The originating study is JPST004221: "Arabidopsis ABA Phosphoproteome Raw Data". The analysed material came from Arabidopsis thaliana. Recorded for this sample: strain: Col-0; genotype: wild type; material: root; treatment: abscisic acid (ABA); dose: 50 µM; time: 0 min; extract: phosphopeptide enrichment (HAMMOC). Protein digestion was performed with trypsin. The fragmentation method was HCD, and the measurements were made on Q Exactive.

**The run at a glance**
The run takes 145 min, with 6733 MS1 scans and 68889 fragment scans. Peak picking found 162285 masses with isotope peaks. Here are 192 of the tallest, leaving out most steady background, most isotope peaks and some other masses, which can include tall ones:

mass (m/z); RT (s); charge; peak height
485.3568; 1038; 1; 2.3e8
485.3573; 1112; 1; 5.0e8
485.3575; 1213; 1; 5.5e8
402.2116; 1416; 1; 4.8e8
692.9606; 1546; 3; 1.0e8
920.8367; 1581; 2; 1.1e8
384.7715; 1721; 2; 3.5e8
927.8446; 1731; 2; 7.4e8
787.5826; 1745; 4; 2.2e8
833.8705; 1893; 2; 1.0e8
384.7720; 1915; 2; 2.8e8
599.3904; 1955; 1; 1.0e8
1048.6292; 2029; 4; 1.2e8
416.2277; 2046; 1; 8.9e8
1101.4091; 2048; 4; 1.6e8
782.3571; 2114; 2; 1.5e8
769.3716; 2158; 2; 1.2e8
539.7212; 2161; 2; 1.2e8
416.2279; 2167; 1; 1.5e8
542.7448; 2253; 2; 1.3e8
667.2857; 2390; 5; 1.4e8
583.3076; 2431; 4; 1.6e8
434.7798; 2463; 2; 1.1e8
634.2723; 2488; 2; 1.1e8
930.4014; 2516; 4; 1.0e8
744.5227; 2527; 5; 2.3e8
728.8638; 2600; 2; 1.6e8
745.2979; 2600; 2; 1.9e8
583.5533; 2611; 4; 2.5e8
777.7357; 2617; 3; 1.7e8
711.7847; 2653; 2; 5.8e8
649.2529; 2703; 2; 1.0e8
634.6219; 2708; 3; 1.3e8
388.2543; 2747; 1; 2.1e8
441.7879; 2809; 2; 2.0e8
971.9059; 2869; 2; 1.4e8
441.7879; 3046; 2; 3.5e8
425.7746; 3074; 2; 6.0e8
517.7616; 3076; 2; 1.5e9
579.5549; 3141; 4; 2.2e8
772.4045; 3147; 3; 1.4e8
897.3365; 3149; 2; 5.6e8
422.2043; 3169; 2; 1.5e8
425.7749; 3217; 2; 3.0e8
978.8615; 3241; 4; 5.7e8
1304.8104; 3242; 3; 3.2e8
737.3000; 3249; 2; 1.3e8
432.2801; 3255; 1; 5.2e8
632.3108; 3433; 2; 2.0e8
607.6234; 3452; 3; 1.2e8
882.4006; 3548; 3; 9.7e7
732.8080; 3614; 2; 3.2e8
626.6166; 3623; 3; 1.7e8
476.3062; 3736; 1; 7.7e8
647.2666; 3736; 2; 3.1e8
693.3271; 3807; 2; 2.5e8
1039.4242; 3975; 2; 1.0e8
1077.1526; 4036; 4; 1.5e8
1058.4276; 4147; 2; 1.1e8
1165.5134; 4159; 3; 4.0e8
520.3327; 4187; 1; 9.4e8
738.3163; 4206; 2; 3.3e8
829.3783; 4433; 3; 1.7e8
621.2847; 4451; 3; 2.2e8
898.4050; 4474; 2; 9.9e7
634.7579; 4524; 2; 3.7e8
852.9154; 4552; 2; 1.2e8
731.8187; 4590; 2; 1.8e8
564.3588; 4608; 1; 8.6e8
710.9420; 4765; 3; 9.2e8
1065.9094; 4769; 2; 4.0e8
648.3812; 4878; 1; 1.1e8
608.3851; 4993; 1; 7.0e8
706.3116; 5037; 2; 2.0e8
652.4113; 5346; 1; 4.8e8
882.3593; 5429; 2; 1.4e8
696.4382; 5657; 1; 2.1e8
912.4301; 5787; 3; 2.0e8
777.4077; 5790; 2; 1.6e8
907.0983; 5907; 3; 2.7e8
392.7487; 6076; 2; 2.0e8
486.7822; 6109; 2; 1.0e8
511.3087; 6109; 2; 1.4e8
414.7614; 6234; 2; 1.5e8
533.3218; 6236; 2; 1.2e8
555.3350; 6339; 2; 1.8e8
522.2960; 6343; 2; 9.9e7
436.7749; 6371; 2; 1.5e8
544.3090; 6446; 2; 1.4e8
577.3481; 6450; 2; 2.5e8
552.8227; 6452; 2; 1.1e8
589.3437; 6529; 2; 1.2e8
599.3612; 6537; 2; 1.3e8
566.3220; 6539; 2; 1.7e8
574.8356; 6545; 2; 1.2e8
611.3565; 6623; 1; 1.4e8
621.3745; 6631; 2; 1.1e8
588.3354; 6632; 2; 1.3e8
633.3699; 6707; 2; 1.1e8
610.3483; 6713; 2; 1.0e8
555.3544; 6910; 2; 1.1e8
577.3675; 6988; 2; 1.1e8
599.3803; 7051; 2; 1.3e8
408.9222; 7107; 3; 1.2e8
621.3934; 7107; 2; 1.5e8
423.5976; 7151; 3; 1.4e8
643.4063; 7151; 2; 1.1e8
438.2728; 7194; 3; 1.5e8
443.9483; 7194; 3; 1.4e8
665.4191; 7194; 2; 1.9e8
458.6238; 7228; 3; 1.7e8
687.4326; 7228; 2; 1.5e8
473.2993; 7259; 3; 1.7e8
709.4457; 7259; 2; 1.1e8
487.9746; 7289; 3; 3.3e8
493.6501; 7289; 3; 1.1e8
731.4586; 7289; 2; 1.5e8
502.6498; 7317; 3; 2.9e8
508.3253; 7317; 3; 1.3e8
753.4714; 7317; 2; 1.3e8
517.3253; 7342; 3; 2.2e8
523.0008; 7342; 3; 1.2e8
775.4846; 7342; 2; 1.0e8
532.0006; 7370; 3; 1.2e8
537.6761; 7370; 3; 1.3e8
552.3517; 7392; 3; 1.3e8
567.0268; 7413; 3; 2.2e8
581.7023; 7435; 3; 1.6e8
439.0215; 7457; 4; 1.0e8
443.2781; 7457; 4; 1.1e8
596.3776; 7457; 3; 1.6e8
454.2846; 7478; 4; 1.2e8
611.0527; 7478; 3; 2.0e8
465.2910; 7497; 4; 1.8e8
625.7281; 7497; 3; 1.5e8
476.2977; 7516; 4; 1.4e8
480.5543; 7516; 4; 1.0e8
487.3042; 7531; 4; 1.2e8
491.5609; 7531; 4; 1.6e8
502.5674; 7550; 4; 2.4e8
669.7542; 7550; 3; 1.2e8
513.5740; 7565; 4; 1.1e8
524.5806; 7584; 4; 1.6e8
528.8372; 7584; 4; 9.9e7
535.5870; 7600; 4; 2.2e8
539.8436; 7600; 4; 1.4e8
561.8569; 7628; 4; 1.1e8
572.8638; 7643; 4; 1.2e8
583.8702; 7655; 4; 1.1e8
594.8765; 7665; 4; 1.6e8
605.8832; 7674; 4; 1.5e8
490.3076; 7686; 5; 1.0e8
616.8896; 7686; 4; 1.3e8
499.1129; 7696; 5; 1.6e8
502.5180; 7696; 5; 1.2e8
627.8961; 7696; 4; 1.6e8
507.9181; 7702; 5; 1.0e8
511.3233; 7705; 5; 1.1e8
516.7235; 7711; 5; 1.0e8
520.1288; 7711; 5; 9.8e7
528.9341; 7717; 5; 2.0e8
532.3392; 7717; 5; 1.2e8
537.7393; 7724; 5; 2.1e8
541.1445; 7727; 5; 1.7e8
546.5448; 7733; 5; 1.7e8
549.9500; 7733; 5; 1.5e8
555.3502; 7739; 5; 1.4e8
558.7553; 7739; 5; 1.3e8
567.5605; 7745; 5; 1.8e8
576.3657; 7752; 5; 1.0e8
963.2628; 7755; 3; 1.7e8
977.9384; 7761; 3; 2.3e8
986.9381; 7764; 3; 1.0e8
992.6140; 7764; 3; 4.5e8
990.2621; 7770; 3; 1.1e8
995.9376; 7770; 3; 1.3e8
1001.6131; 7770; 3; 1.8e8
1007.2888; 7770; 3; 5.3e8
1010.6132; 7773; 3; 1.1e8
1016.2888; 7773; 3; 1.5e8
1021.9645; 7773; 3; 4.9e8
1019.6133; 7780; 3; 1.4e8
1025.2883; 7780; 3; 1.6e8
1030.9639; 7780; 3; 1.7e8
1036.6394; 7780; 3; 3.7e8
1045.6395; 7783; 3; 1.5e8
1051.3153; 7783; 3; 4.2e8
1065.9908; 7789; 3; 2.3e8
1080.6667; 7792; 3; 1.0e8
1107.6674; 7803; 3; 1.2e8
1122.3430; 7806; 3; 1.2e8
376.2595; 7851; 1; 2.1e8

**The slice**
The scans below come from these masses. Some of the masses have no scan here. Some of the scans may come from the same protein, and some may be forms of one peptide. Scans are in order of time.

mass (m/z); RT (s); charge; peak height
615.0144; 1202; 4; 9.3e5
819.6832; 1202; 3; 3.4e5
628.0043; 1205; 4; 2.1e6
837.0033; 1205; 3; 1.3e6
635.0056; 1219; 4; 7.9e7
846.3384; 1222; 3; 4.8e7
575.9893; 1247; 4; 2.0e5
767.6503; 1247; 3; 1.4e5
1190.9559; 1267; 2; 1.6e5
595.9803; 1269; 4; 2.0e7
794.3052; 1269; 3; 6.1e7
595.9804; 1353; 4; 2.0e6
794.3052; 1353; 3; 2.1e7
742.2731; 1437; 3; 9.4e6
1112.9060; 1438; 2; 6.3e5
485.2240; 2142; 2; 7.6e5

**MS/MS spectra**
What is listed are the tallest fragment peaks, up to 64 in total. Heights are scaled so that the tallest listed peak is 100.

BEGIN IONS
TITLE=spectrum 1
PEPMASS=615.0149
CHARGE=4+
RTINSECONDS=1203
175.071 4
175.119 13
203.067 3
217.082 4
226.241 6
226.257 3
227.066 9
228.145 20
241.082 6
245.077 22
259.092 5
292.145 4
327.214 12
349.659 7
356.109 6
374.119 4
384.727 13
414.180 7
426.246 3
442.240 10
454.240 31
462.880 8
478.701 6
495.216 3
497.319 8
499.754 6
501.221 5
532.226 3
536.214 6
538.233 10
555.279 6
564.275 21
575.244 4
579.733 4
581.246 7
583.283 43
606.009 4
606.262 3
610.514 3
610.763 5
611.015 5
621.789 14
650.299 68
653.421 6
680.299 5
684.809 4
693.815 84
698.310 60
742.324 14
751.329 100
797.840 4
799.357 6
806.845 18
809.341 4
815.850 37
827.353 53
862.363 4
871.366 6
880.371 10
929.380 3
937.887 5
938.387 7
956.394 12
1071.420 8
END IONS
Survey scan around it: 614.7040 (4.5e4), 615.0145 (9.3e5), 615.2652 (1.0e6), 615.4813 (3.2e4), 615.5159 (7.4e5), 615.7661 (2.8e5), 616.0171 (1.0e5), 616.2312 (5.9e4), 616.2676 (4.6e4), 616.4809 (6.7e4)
Best hit: RAPEEDEEDSGDEDDDRPPKR (prob. 0.99)
Protein: At1g47970 (At1g47970, Q9C7Y9)
Fragment ions: 751.329: y13²⁺, 693.815: y12²⁺, 650.299: y11²⁺, 698.310: b6, 827.353: b7, 583.283: b5, 815.850: y14²⁺, 454.240: b4, 245.077: ED internal, 564.275: y9²⁺, 228.145: b2, 806.845: y14-H2O²⁺, 621.789: y10²⁺, 742.324: y13-H2O²⁺, 175.119: y1, 384.727: y6²⁺, 956.394: b8, 327.214: y5²⁺, 880.371: y15²⁺, 442.240: y7²⁺, 227.066: ED-H2O internal, 1071.420: b9, 497.319: y4, 462.880: y12³⁺, 938.387: b8-H2O, 414.180: b7²⁺, 349.659: b6²⁺, 499.754: y8²⁺, 478.701: b8²⁺, 356.109: EED-H2O internal, 241.082: EE-H2O internal, 799.357: a7, 653.421: y5, 536.214: b9²⁺, 871.366: y15-H2O²⁺, 259.092: EE internal, 680.299: b6-H2O, 610.763: p-NH3⁴⁺, 937.887: y16²⁺, 501.221: y13³⁺, 611.015: p-NH3⁴⁺+i, 684.809: y12-H2O²⁺, 374.119: EED internal, 175.071: DS-CO internal, 809.341: b7-H2O, 217.082: ED-CO internal, 579.733: b10²⁺, 292.145: b5²⁺, 929.380: y16-NH3²⁺, 610.514: p-H2O⁴⁺, 203.067: DS internal, 426.246: a4

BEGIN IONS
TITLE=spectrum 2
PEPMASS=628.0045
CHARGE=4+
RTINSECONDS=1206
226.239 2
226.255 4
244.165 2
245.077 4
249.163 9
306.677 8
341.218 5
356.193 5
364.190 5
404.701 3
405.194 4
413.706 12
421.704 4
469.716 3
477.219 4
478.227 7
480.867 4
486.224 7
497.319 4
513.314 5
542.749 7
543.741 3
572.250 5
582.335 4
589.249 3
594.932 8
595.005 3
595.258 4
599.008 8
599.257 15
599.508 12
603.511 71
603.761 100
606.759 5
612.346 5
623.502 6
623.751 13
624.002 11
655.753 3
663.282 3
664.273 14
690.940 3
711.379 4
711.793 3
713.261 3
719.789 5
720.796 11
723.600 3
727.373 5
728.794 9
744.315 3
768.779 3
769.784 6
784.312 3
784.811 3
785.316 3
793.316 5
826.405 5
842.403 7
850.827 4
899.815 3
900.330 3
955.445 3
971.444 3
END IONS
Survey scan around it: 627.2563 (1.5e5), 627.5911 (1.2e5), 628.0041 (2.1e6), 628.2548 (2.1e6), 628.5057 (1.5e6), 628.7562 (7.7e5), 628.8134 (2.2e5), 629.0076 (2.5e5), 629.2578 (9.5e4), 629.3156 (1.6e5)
Best hit: KRAPEEDEEDS(ph)GDEDDDRPPK (prob. 0.99)
Protein: At1g47970 (At1g47970, Q9C7Y9)
Fragment ions: 603.761: p-H3PO4⁴⁺+i, 603.511: p-H3PO4⁴⁺, 664.273: y12-H3PO4²⁺, 623.751: p-NH3⁴⁺, 413.706: b7²⁺, 720.796: b13-H3PO4²⁺, 624.002: p-NH3⁴⁺+i, 249.163: y4²⁺, 728.794: y13-H3PO4²⁺, 306.677: y5²⁺, 478.227: b8²⁺, 542.749: b9²⁺, 486.224: y8²⁺, 842.403: y7, 623.502: p-H2O⁴⁺, 769.784: b13²⁺, 727.373: y6, 606.759: y11-H3PO4²⁺, 364.190: y6²⁺, 341.218: y3, 612.346: y5, 572.250: y10²⁺, 826.405: b7, 356.193: b6²⁺, 793.316: y14-H3PO4²⁺, 405.194: b7-NH3²⁺, 850.827: y15-H3PO4²⁺, 477.219: y8-H2O²⁺, 245.077: ED internal, 711.379: b6, 421.704: y7²⁺, 582.335: b5, 497.319: y4, 655.753: y11²⁺, 768.779: y13-H2O²⁺, 713.261: y12²⁺, 785.316: b14-H3PO4²⁺, 723.600: b18³⁺, 663.282: b12-H3PO4²⁺, 899.815: y15²⁺, 404.701: b7-H2O²⁺, 955.445: b8, 971.444: y8, 543.741: y9²⁺, 469.716: b8-NH3²⁺, 244.165: y2

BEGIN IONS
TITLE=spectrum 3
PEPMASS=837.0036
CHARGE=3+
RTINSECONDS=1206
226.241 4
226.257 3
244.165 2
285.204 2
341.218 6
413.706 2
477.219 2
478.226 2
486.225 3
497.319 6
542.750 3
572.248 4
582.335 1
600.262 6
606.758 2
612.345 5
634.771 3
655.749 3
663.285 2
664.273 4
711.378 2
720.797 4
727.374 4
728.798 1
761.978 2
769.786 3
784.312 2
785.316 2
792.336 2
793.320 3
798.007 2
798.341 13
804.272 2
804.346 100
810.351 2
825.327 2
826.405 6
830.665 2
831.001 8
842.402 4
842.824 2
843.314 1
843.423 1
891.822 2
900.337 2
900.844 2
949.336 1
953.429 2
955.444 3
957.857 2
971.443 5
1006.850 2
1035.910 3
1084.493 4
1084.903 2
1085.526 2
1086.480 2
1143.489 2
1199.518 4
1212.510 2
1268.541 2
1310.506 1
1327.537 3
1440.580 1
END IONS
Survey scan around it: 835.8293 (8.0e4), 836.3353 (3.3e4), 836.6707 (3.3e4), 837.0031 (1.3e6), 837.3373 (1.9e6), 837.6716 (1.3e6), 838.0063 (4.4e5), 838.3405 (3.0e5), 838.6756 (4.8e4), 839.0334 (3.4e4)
Same neutral mass as scan 2, at another charge and at about the same time. The peaks in common include that scan's y4, y5, y6, y7, y8, y8²⁺, y10²⁺ and y11²⁺.
Best hit: KRAPEEDEEDS(ph)GDEDDDRPPK (prob. 0.99)
Protein: At1g47970 (At1g47970, Q9C7Y9)
Fragment ions: 804.346: p-H3PO4³⁺, 831.001: p-H2O³⁺, 826.405: b7, 341.218: y3, 497.319: y4, 600.262: b10²⁺, 612.345: y5, 971.443: y8, 842.402: y7, 727.374: y6, 664.273: y12-H3PO4²⁺, 720.797: b13-H3PO4²⁺, 1084.493: b9, 1199.518: b10, 572.248: y10²⁺, 486.225: y8²⁺, 542.750: b9²⁺, 793.320: y14-H3PO4²⁺, 955.444: b8, 655.749: y11²⁺, 1327.537: y12-H3PO4, 769.786: b13²⁺, 1035.910: b18-H3PO4²⁺, 634.771: b11-H3PO4²⁺, 606.758: y11-H3PO4²⁺, 957.857: b17-H3PO4²⁺, 478.226: b8²⁺, 785.316: b14-H3PO4²⁺, 413.706: b7²⁺, 711.378: b6, 1143.489: y10, 1084.903: b18²⁺, 900.844: b16-H3PO4²⁺+i, 1006.850: b17²⁺, 842.824: b15-H3PO4²⁺, 891.822: b15²⁺, 285.204: b2, 1268.541: b11-H3PO4, 1212.510: y11-H3PO4, 477.219: y8-H2O²⁺, 953.429: y8-H2O, 1086.480: y9, 244.165: y2, 900.337: b16-H3PO4²⁺, 663.285: b12-H3PO4²⁺, 949.336: b16²⁺, 582.335: b5, 1440.580: b13-H3PO4, 728.798: y13-H3PO4²⁺

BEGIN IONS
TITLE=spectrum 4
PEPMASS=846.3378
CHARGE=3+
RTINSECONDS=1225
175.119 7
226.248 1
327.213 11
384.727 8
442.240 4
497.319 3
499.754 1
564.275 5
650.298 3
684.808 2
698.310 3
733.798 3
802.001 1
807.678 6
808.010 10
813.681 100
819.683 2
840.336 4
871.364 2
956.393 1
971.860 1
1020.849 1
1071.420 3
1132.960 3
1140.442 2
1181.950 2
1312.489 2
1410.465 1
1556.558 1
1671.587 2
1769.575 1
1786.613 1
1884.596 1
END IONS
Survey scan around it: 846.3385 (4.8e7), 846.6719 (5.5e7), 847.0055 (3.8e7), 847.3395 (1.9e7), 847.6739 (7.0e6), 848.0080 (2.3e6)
Compared with scan 1, this peptide measures about 79.96 Da heavier. The peaks in common include scan 1's y1, y4, y5²⁺, y6²⁺, y7²⁺, y8²⁺, y9²⁺ and y11²⁺. Shifted by that mass, divided by the ion's charge: that scan's y12²⁺ to 733.798.
Best hit: RAPEEDEEDS(ph)GDEDDDRPPKR (prob. 0.99)
Protein: At1g47970 (At1g47970, Q9C7Y9)
Fragment ions: 813.681: p-H3PO4³⁺, 327.213: y5²⁺, 384.727: y6²⁺, 175.119: y1, 564.275: y9²⁺, 840.336: p-H2O³⁺, 442.240: y7²⁺, 1071.420: b9, 497.319: y4, 650.298: y11²⁺, 698.310: b6, 1132.960: b20-H3PO4²⁺, 733.798: y12²⁺, 684.808: y12-H3PO4²⁺, 1140.442: b10-H3PO4, 1312.489: b12-H3PO4, 1181.950: b20²⁺, 871.364: y15-H3PO4²⁺, 1671.587: b15-H3PO4, 1786.613: b16-H3PO4, 971.860: b17-H3PO4²⁺, 499.754: y8²⁺, 1884.596: b16, 1020.849: b17²⁺, 1769.575: b15, 1410.465: b12, 956.393: b8, 1556.558: b14-H3PO4

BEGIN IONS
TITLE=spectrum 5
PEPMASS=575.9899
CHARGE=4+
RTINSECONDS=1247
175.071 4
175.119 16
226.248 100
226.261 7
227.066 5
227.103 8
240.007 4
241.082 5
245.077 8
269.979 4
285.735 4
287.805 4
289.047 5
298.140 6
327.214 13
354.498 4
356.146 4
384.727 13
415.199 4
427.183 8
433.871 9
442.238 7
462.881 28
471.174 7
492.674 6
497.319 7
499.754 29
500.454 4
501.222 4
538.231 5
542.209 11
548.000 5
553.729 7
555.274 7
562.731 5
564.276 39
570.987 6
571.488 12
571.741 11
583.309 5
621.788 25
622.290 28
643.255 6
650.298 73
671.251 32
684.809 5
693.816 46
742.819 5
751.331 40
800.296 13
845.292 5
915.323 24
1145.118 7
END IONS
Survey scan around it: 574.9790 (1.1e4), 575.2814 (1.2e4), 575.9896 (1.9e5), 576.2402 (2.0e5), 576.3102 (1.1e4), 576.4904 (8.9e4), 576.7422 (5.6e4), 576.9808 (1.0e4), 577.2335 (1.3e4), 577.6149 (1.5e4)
Relative to scan 1, the neutral mass is about 156.10 Da lighter. Recurring here: that scan's y8²⁺, y9²⁺, y10²⁺, y11²⁺, y12²⁺, y12³⁺, y13²⁺ and y13³⁺. Moved by the same mass: scan 1's b4 to 298.140 (b3 here), b5 to 427.183 (b4 here), b6 to 542.209 (b5 here), b7 to 671.251 (b6 here), b8 to 800.296 (b7 here).
Best hit: APEEDEEDSGDEDDDRPPKR (prob. 0.98)
Protein: At1g47970 (At1g47970, Q9C7Y9)
Fragment ions: 650.298: y11²⁺, 693.816: y12²⁺, 751.331: y13²⁺, 564.276: y9²⁺, 671.251: b6, 499.754: y8²⁺, 462.881: y12³⁺, 622.290: y10²⁺+i, 621.788: y10²⁺, 915.323: b8, 175.119: y1, 327.214: y5²⁺, 384.727: y6²⁺, 800.296: b7, 571.488: p-H2O⁴⁺, 571.741: p-H2O⁴⁺+i, 542.209: b5, 433.871: y11³⁺, 245.077: ED internal, 427.183: b4, 227.103: PE internal, 555.274: y9-H2O²⁺, 442.238: y7²⁺, 471.174: PEED internal, 497.319: y4, 298.140: b3, 643.255: a6, 684.809: y12-H2O²⁺, 227.066: ED-H2O internal, 742.819: y13-NH3²⁺, 501.222: y13³⁺, 356.146: PEE internal

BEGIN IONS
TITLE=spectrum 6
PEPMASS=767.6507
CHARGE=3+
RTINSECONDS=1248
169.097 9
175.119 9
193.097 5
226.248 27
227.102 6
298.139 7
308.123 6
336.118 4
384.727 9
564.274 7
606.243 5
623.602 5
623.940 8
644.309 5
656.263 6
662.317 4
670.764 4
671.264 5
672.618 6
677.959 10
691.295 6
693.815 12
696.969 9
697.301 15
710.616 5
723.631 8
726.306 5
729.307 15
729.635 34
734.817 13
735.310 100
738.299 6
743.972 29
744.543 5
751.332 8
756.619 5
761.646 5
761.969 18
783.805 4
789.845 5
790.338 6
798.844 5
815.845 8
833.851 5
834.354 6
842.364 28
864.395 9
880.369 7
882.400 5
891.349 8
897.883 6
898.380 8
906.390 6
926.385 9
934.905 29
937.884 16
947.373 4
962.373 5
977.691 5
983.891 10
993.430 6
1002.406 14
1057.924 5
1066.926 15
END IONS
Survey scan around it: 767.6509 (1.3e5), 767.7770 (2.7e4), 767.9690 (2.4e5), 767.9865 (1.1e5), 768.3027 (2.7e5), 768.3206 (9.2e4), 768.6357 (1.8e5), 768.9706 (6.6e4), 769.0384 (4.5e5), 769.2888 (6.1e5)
The same neutral mass as scan 5, at another charge and at about the same time. Shared peaks include scan 5's b3, y1, y6²⁺, y9²⁺, y12²⁺ and y13²⁺.
Best hit: APEEDEEDSGDEDDDRPPKR (prob. 0.99)
Protein: At1g47970 (At1g47970, Q9C7Y9)
Fragment ions: 743.972: y19³⁺, 761.969: p-NH3³⁺, 937.884: y16²⁺, 1066.926: y18²⁺, 1002.406: y17²⁺, 693.815: y12²⁺, 175.119: y1, 169.097: b2, 384.727: y6²⁺, 815.845: y14²⁺, 751.332: y13²⁺, 880.369: y15²⁺, 564.274: y9²⁺, 298.139: b3, 761.646: p-H2O³⁺, 1057.924: y18-H2O²⁺

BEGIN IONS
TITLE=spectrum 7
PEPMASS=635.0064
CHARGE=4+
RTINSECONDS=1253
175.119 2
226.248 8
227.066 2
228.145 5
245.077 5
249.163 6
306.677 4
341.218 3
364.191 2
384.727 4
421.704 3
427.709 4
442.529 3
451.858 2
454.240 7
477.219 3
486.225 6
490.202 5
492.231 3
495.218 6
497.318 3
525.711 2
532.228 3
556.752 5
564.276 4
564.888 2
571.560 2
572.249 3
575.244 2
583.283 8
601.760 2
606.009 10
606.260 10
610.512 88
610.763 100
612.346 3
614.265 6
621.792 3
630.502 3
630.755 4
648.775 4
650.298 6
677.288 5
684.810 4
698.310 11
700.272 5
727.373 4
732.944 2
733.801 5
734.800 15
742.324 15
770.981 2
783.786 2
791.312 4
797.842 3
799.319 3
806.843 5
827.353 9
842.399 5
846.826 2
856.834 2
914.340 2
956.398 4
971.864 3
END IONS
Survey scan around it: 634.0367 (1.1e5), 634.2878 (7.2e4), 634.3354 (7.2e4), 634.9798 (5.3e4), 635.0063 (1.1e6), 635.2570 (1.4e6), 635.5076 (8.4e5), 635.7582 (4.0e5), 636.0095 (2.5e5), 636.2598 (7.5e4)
The same neutral mass as scan 4, at another charge and at about the same time. Recurring here: that scan's b6, b8, y1, y4, y6²⁺, y9²⁺, y11²⁺ and y12²⁺.
Best hit: RAPEEDEEDS(ph)GDEDDDRPPKR (prob. 0.98)
Protein: At1g47970 (At1g47970, Q9C7Y9)
Fragment ions: 610.763: p-H3PO4⁴⁺+i, 610.512: p-H3PO4⁴⁺, 742.324: y13-H3PO4²⁺, 698.310: b6, 827.353: b7, 583.283: b5, 454.240: b4, 249.163: y4²⁺, 650.298: y11²⁺, 245.077: ED internal, 733.801: y12²⁺, 806.843: y14-H3PO4²⁺, 228.145: b2, 630.755: p-NH3⁴⁺, 684.810: y12-H3PO4²⁺, 564.276: y9²⁺, 791.312: y13²⁺, 384.727: y6²⁺, 956.398: b8, 621.792: y10²⁺, 497.318: y4, 971.864: b17-H3PO4²⁺, 630.502: p-H2O⁴⁺, 175.119: y1, 846.826: y14-H2O²⁺, 227.066: ED-H2O internal

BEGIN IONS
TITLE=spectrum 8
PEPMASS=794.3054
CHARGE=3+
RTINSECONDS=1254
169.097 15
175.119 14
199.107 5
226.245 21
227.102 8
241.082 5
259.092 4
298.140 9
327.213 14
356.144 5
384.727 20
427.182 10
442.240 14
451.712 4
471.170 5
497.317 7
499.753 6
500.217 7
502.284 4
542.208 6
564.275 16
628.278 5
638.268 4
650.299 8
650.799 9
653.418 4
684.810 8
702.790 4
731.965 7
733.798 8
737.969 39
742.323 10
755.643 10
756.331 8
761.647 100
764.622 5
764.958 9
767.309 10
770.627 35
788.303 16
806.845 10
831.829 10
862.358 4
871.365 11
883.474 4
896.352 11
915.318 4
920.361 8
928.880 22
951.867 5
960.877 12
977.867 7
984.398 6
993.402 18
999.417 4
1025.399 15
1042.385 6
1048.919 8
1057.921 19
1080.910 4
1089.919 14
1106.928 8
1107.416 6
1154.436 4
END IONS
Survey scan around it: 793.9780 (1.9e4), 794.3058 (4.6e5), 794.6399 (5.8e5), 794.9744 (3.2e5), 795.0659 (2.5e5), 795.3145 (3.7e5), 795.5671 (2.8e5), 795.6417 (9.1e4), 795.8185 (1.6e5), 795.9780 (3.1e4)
Compared with scan 5, the neutral mass is about 79.96 Da heavier. The peaks in common include that scan's y1, y4, y5²⁺, y6²⁺, y7²⁺, y8²⁺, y9²⁺ and y11²⁺. Shifted by that mass, divided by the ion's charge: that scan's y12²⁺ to 733.798.
Best hit: APEEDEEDS(ph)GDEDDDRPPKR (prob. 0.99)
Protein: At1g47970 (At1g47970, Q9C7Y9)
Fragment ions: 761.647: p-H3PO4³⁺, 770.627: y19³⁺, 928.880: y16-H3PO4²⁺, 384.727: y6²⁺, 1057.921: y18-H3PO4²⁺, 993.402: y17-H3PO4²⁺, 564.275: y9²⁺, 788.303: p-H2O³⁺, 169.097: b2, 327.213: y5²⁺, 442.240: y7²⁺, 175.119: y1, 871.365: y15-H3PO4²⁺, 427.182: b4, 806.845: y14-H3PO4²⁺, 742.323: y13-H3PO4²⁺, 298.140: b3, 650.799: y11²⁺+i, 227.102: PE internal, 684.810: y12-H3PO4²⁺, 920.361: y15²⁺, 650.299: y11²⁺, 733.798: y12²⁺, 977.867: y16²⁺, 497.317: y4, 542.208: b5, 499.753: y8²⁺, 1042.385: y17²⁺, 199.107: PE-CO internal, 356.144: PEE internal, 471.170: PEED internal, 241.082: EE-H2O internal, 653.418: y5, 259.092: EE internal, 883.474: y7, 915.318: b8

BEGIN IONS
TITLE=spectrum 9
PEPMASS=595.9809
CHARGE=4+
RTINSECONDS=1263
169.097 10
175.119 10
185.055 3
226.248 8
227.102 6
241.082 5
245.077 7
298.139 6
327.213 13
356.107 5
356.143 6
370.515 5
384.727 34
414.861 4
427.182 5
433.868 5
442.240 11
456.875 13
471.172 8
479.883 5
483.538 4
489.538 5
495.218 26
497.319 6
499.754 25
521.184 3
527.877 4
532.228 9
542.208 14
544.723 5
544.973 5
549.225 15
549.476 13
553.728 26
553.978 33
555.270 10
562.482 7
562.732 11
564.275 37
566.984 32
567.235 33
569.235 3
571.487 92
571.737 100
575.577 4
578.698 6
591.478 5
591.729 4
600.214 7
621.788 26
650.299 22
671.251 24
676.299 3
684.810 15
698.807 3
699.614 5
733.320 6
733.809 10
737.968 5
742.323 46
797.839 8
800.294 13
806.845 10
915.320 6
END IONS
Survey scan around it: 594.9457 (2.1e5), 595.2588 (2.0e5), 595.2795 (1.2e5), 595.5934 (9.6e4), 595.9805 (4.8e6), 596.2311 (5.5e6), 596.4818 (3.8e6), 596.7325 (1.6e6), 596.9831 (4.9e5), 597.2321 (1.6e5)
The same neutral mass as scan 8, at another charge and at about the same time. The peaks in common include that scan's y1, y4, y5²⁺, y6²⁺, y7²⁺, y8²⁺, y9²⁺ and y11²⁺.
Best hit: APEEDEEDS(ph)GDEDDDRPPKR (prob. 0.98)
Protein: At1g47970 (At1g47970, Q9C7Y9)
Fragment ions: 571.737: p-H3PO4⁴⁺+i, 571.487: p-H3PO4⁴⁺, 742.323: y13-H3PO4²⁺, 564.275: y9²⁺, 384.727: y6²⁺, 621.788: y10²⁺, 499.754: y8²⁺, 671.251: b6, 650.299: y11²⁺, 684.810: y12-H3PO4²⁺, 542.208: b5, 327.213: y5²⁺, 800.294: b7, 442.240: y7²⁺, 175.119: y1, 169.097: b2, 555.270: y9-H2O²⁺, 806.845: y14-H3PO4²⁺, 471.172: PEED internal, 600.214: PEEDE internal, 245.077: ED internal, 356.143: PEE internal, 227.102: PE internal, 298.139: b3, 497.319: y4, 915.320: b8, 427.182: b4, 489.538: y12³⁺, 433.868: y11³⁺, 591.478: p-H2O⁴⁺, 414.861: y10³⁺, 591.729: p-NH3⁴⁺, 527.877: y13³⁺

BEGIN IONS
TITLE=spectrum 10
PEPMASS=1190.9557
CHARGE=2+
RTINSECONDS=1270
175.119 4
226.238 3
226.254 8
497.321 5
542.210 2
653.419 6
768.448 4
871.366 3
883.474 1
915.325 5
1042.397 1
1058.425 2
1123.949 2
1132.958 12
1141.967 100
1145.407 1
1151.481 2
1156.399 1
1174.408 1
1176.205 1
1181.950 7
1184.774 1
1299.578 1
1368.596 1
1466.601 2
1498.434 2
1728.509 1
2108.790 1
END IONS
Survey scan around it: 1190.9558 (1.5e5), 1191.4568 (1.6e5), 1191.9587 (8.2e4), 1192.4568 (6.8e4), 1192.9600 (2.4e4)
Same neutral mass as scan 9, in a different charge state and at about the same time. Recurring here: that scan's b5, b8, y1 and y4.
Best hit: APEEDEEDS(ph)GDEDDDRPPKR (prob. 0.99)
Protein: At1g47970 (At1g47970, Q9C7Y9)
Fragment ions: 1141.967: p-H3PO4²⁺, 1181.950: p-H2O²⁺, 653.419: y5, 915.325: b8, 497.321: y4, 175.119: y1, 768.448: y6, 871.366: y15-H3PO4²⁺, 1466.601: y12, 542.210: b5, 1498.434: b13, 883.474: y7, 1042.397: y17²⁺, 2108.790: b19-H3PO4, 1299.578: y11, 1368.596: y12-H3PO4, 1156.399: b11-H3PO4, 1728.509: b15

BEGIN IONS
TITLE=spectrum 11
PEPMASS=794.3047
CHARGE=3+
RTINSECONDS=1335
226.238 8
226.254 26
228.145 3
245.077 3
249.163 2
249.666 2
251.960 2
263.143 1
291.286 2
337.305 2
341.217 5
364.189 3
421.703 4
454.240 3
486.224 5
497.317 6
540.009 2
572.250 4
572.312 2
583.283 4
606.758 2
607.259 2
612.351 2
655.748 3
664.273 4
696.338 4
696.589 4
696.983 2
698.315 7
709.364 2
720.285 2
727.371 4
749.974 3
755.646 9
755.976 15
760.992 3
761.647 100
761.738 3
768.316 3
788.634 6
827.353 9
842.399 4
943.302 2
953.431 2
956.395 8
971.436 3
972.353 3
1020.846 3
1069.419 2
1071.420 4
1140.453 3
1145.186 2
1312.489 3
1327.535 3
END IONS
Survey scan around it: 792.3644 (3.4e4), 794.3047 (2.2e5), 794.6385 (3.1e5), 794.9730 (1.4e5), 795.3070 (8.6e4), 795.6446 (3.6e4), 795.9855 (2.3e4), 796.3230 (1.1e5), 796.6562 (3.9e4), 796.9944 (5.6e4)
Compared with scan 2, the neutral mass is about 128.10 Da lighter. The peaks in common include scan 2's y6, y6²⁺, y7, y7²⁺, y8, y8²⁺, y10²⁺ and y11²⁺. Shifted by that mass: scan 2's b5 to 454.240 (b4 here), b6 to 583.283 (b5 here), b7 to 698.315 (b6 here), b8 to 827.353 (b7 here).
Best hit: RAPEEDEEDS(ph)GDEDDDRPPK (prob. 0.99)
Protein: At1g47970 (At1g47970, Q9C7Y9)
Fragment ions: 761.647: p-H3PO4³⁺, 827.353: b7, 956.395: b8, 698.315: b6, 497.317: y4, 788.634: p-NH3³⁺, 486.224: y8²⁺, 341.217: y3, 583.283: b5, 664.273: y12-H3PO4²⁺, 421.703: y7²⁺, 572.250: y10²⁺, 1071.420: b9, 727.371: y6, 842.399: y7, 761.738: b13-NH3²⁺, 454.240: b4, 971.436: y8, 1312.489: b12-H3PO4, 1020.846: b17²⁺, 228.145: b2, 364.189: y6²⁺, 245.077: ED internal, 655.748: y11²⁺, 1327.535: y12-H3PO4, 953.431: y8-H2O, 612.351: y5, 249.163: y4²⁺, 607.259: y11-H3PO4²⁺+i, 709.364: y6-H2O, 606.758: y11-H3PO4²⁺

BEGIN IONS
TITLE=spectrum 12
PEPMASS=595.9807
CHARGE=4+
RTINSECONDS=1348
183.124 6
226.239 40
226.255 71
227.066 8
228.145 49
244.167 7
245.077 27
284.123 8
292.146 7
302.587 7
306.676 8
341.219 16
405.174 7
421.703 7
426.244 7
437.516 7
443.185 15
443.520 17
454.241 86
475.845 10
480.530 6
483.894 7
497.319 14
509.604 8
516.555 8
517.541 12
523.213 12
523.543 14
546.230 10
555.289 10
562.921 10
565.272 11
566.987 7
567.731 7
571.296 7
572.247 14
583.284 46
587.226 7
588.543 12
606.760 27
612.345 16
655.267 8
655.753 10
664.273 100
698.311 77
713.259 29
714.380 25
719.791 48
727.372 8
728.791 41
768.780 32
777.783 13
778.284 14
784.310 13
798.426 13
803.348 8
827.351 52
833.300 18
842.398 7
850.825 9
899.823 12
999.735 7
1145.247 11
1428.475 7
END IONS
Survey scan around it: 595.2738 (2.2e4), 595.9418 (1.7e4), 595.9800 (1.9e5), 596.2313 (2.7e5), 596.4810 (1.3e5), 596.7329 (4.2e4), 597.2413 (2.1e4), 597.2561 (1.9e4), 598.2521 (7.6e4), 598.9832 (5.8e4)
Same neutral mass as scan 11, at another charge and at about the same time. The peaks in common include that scan's y3, y4, y5, y6, y7, y7²⁺, y10²⁺ and y11²⁺.
Best hit: RAPEEDEEDS(ph)GDEDDDRPPK (prob. 0.99)
Protein: At1g47970 (At1g47970, Q9C7Y9)
Fragment ions: 664.273: y12-H3PO4²⁺, 454.241: b4, 698.311: b6, 827.351: b7, 228.145: b2, 583.284: b5, 728.791: y13-H3PO4²⁺, 768.780: y13-H2O²⁺, 713.259: y12²⁺, 245.077: ED internal, 606.760: y11-H3PO4²⁺, 833.300: y14-H2O²⁺, 341.219: y3, 612.345: y5, 778.284: y13²⁺+i, 497.319: y4, 572.247: y10²⁺, 777.783: y13²⁺, 899.823: y15²⁺, 565.272: b5-H2O, 655.753: y11²⁺, 555.289: a5, 475.845: y12³⁺, 850.825: y15-H3PO4²⁺, 227.066: ED-H2O internal, 306.676: y5²⁺, 727.372: y6, 426.244: a4, 421.703: y7²⁺, 292.146: b5²⁺, 244.167: y2, 842.398: y7, 405.174: b7-H2O²⁺

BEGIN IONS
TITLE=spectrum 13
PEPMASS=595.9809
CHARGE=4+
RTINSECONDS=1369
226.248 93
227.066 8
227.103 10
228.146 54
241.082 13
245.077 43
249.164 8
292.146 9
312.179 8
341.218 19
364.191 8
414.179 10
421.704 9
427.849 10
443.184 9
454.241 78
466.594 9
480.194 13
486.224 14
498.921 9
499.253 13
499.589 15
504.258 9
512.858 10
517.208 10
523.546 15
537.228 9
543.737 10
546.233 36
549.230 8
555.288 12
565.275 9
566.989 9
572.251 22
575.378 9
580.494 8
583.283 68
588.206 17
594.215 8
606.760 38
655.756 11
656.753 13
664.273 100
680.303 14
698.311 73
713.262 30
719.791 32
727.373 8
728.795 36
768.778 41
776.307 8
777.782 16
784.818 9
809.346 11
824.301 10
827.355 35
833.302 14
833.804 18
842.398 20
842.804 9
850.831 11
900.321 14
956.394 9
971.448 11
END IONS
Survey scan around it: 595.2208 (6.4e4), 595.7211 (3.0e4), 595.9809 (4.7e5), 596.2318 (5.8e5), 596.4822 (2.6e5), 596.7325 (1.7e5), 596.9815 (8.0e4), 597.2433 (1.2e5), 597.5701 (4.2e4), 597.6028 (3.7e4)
The same precursor as scan 12 and at about the same time. The peaks in common include scan 12's y3, y6, y7, y7²⁺, y10²⁺, y11²⁺, y12²⁺ and y13²⁺.
Best hit: RAPEEDEEDS(ph)GDEDDDRPPK (prob. 0.99)
Protein: At1g47970 (At1g47970, Q9C7Y9)
Fragment ions: 664.273: y12-H3PO4²⁺, 454.241: b4, 698.311: b6, 583.283: b5, 228.146: b2, 245.077: ED internal, 768.778: y13-H2O²⁺, 606.760: y11-H3PO4²⁺, 728.795: y13-H3PO4²⁺, 827.355: b7, 713.262: y12²⁺, 572.251: y10²⁺, 842.398: y7, 341.218: y3, 833.804: y14-H2O²⁺+i, 777.782: y13²⁺, 486.224: y8²⁺, 680.303: b6-H2O, 833.302: y14-H2O²⁺, 656.753: b12-H3PO4²⁺, 555.288: a5, 850.831: y15-H3PO4²⁺, 971.448: y8, 655.756: y11²⁺, 809.346: b7-H2O, 227.103: PE internal, 543.737: y9²⁺, 414.179: b7²⁺, 421.704: y7²⁺, 956.394: b8, 292.146: b5²⁺, 565.275: b5-H2O, 249.164: y4²⁺, 227.066: ED-H2O internal, 727.373: y6, 364.191: y6²⁺

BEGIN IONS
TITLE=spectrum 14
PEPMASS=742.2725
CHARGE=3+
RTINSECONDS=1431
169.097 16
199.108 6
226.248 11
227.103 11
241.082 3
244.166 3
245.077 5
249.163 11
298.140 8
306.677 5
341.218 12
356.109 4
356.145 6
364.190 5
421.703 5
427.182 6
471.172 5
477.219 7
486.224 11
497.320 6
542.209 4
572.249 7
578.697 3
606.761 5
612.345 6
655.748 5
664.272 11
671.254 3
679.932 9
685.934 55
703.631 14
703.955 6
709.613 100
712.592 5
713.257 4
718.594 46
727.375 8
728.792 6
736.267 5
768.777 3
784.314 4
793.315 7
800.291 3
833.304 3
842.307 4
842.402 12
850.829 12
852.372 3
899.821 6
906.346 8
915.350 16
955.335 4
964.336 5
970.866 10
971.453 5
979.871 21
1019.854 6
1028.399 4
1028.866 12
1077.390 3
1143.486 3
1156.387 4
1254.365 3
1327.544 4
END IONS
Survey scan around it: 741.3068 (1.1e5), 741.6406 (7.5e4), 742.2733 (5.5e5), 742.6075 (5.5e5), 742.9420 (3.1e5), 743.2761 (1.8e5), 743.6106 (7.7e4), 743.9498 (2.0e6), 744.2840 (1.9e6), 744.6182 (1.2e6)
Compared with scan 11, this peptide measures about 156.10 Da lighter. The peaks in common include that scan's y6, y6²⁺, y7, y7²⁺, y8, y8²⁺, y10²⁺ and y11²⁺. Moved by the same mass: that scan's b4 to 298.140 (b3 here), b5 to 427.182 (b4 here), b6 to 542.209 (b5 here), b7 to 671.254 (b6 here), b8 to 800.291 (b7 here).
Best hit: APEEDEEDS(ph)GDEDDDRPPK (prob. 0.99)
Protein: At1g47970 (At1g47970, Q9C7Y9)
Fragment ions: 709.613: p-H3PO4³⁺, 718.594: y18³⁺, 979.871: y17-H3PO4²⁺, 169.097: b2, 915.350: y16-H3PO4²⁺, 1028.866: y17²⁺, 850.829: y15-H3PO4²⁺, 341.218: y3, 842.402: y7, 486.224: y8²⁺, 664.272: y12-H3PO4²⁺, 249.163: y4²⁺, 227.103: PE internal, 298.140: b3, 727.375: y6, 793.315: y14-H3PO4²⁺, 572.249: y10²⁺, 477.219: y8-H2O²⁺, 612.345: y5, 728.792: y13-H3PO4²⁺, 427.182: b4, 1019.854: y17-H2O²⁺, 497.320: y4, 899.821: y15²⁺, 199.108: PE-CO internal, 356.145: PEE internal, 971.453: y8, 471.172: PEED internal, 655.748: y11²⁺, 964.336: y16²⁺, 306.677: y5²⁺, 736.267: p-H2O³⁺, 421.703: y7²⁺, 364.190: y6²⁺, 606.761: y11-H3PO4²⁺, 245.077: ED internal, 542.209: b5, 1327.544: y12-H3PO4, 1156.387: b11-H3PO4, 955.335: y16-H2O²⁺, 713.257: y12²⁺, 1028.399: y18-H3PO4²⁺, 842.307: y14²⁺, 1143.486: y10, 833.304: y14-H2O²⁺, 800.291: b7, 244.166: y2, 1077.390: y18²⁺, 671.254: b6, 768.777: y13-H2O²⁺, 1254.365: b11

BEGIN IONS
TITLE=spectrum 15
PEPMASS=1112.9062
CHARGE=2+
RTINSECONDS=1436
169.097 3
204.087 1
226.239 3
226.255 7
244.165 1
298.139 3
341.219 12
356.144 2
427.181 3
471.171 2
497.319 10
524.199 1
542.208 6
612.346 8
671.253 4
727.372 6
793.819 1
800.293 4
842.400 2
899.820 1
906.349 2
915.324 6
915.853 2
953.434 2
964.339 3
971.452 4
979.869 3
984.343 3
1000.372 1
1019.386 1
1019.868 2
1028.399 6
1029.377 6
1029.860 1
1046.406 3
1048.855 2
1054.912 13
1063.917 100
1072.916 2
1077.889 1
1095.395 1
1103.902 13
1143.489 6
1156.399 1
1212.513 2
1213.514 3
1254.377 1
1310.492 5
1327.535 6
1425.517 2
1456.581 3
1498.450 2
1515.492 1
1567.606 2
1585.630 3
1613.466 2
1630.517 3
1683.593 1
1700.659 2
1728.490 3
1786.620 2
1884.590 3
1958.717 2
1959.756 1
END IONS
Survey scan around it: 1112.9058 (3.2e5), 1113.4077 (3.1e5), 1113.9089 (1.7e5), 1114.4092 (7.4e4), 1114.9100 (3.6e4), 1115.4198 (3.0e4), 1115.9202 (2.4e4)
Same neutral mass as scan 14, in a different charge state and at about the same time. Shared peaks include that scan's y4, y5, y6, y7, y8, y10, y15²⁺ and y16²⁺.
Best hit: APEEDEEDS(ph)GDEDDDRPPK (prob. 0.99)
Protein: At1g47970 (At1g47970, Q9C7Y9)
Fragment ions: 1063.917: p-H3PO4²⁺, 1103.902: p-H2O²⁺, 341.219: y3, 497.319: y4, 612.346: y5, 1028.399: y18-H3PO4²⁺, 1327.535: y12-H3PO4, 915.324: b8, 1143.489: y10, 727.372: y6, 542.208: b5, 1310.492: y11, 971.452: y8, 800.293: b7, 671.253: b6, 1213.514: y11-H3PO4+i, 1456.581: y13-H3PO4, 298.139: b3, 984.343: b9-H3PO4, 169.097: b2, 1585.630: y14-H3PO4, 1630.517: b15-H3PO4, 1728.490: b15, 979.869: y17-H3PO4²⁺, 427.181: b4, 1884.590: b16, 964.339: y16²⁺, 1212.513: y11-H3PO4, 842.400: y7, 471.171: PEED internal, 356.144: PEE internal, 1786.620: b16-H3PO4, 1425.517: y12, 1700.659: y15-H3PO4, 953.434: y8-H2O, 1498.450: b13, 1613.466: b14, 1515.492: b14-H3PO4, 1254.377: b11, 244.165: y2, 899.820: y15²⁺, 1683.593: y14, 1156.399: b11-H3PO4, 524.199: b5-H2O

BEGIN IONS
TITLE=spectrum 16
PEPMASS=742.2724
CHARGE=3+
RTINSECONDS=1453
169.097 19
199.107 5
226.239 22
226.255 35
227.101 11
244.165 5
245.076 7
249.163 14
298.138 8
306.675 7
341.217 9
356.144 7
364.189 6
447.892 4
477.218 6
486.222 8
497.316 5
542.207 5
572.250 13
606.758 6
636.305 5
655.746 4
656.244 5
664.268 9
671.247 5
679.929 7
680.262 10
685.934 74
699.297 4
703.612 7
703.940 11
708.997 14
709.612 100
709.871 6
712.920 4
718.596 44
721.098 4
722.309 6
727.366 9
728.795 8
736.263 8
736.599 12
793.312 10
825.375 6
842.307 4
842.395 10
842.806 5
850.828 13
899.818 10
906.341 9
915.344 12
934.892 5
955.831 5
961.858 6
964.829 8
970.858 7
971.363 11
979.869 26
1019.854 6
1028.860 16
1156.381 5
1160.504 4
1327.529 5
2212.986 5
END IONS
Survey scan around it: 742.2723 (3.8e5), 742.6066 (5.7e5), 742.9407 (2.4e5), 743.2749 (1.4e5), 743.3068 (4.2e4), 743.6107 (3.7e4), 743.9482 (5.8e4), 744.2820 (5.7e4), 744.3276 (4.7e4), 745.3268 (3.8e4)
The same precursor as scan 14 and at about the same time. The peaks in common include scan 14's y6²⁺, y7, y8²⁺, y10²⁺, y11²⁺, y14²⁺, y15²⁺ and y17²⁺.
Best hit: APEEDEEDS(ph)GDEDDDRPPK (prob. 0.99)
Protein: At1g47970 (At1g47970, Q9C7Y9)
Fragment ions: 709.612: p-H3PO4³⁺, 979.869: y17-H3PO4²⁺, 169.097: b2, 1028.860: y17²⁺, 249.163: y4²⁺, 850.828: y15-H3PO4²⁺, 572.250: y10²⁺, 736.599: p-NH3³⁺, 915.344: y16-H3PO4²⁺, 227.101: PE internal, 842.395: y7, 793.312: y14-H3PO4²⁺, 899.818: y15²⁺, 341.217: y3, 664.268: y12-H3PO4²⁺, 727.366: y6, 486.222: y8²⁺, 736.263: p-H2O³⁺, 728.795: y13-H3PO4²⁺, 298.138: b3, 245.076: ED internal, 306.675: y5²⁺, 356.144: PEE internal, 825.375: y7-NH3, 364.189: y6²⁺, 1019.854: y17-H2O²⁺, 477.218: y8-H2O²⁺, 606.758: y11-H3PO4²⁺, 497.316: y4, 542.207: b5, 1156.381: b11-H3PO4, 1327.529: y12-H3PO4, 671.247: b6, 842.806: y14²⁺+i, 955.831: y16-NH3²⁺, 244.165: y2, 656.244: y11²⁺+i, 199.107: PE-CO internal, 842.307: y14²⁺, 655.746: y11²⁺

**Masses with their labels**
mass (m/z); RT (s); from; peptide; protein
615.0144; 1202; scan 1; RAPEEDEEDSGDEDDDRPPKR; At1g47970 (Q9C7Y9)
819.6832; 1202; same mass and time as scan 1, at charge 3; RAPEEDEEDSGDEDDDRPPKR; At1g47970 (Q9C7Y9)
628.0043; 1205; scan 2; KRAPEEDEEDS(ph)GDEDDDRPPK; At1g47970 (Q9C7Y9)
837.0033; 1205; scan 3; KRAPEEDEEDS(ph)GDEDDDRPPK; At1g47970 (Q9C7Y9)
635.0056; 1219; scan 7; RAPEEDEEDS(ph)GDEDDDRPPKR; At1g47970 (Q9C7Y9)
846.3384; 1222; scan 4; RAPEEDEEDS(ph)GDEDDDRPPKR; At1g47970 (Q9C7Y9)
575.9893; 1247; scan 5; APEEDEEDSGDEDDDRPPKR; At1g47970 (Q9C7Y9)
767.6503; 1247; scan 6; APEEDEEDSGDEDDDRPPKR; At1g47970 (Q9C7Y9)
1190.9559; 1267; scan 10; APEEDEEDS(ph)GDEDDDRPPKR; At1g47970 (Q9C7Y9)
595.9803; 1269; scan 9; APEEDEEDS(ph)GDEDDDRPPKR; At1g47970 (Q9C7Y9)
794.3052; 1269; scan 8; APEEDEEDS(ph)GDEDDDRPPKR; At1g47970 (Q9C7Y9)
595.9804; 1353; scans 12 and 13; RAPEEDEEDS(ph)GDEDDDRPPK; At1g47970 (Q9C7Y9)
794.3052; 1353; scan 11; RAPEEDEEDS(ph)GDEDDDRPPK; At1g47970 (Q9C7Y9)
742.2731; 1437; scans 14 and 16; APEEDEEDS(ph)GDEDDDRPPK; At1g47970 (Q9C7Y9)
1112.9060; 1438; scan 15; APEEDEEDS(ph)GDEDDDRPPK; At1g47970 (Q9C7Y9)
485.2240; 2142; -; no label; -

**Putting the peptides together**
- Scans 1, 2, 3, 4, 5, 6, 7, 8, 9, 10, 11, 12, 13, 14, 15 and 16: 5 peptides of At1g47970 (At1g47970, Q9C7Y9). These scans cover residues 177-198 of its 198 residues.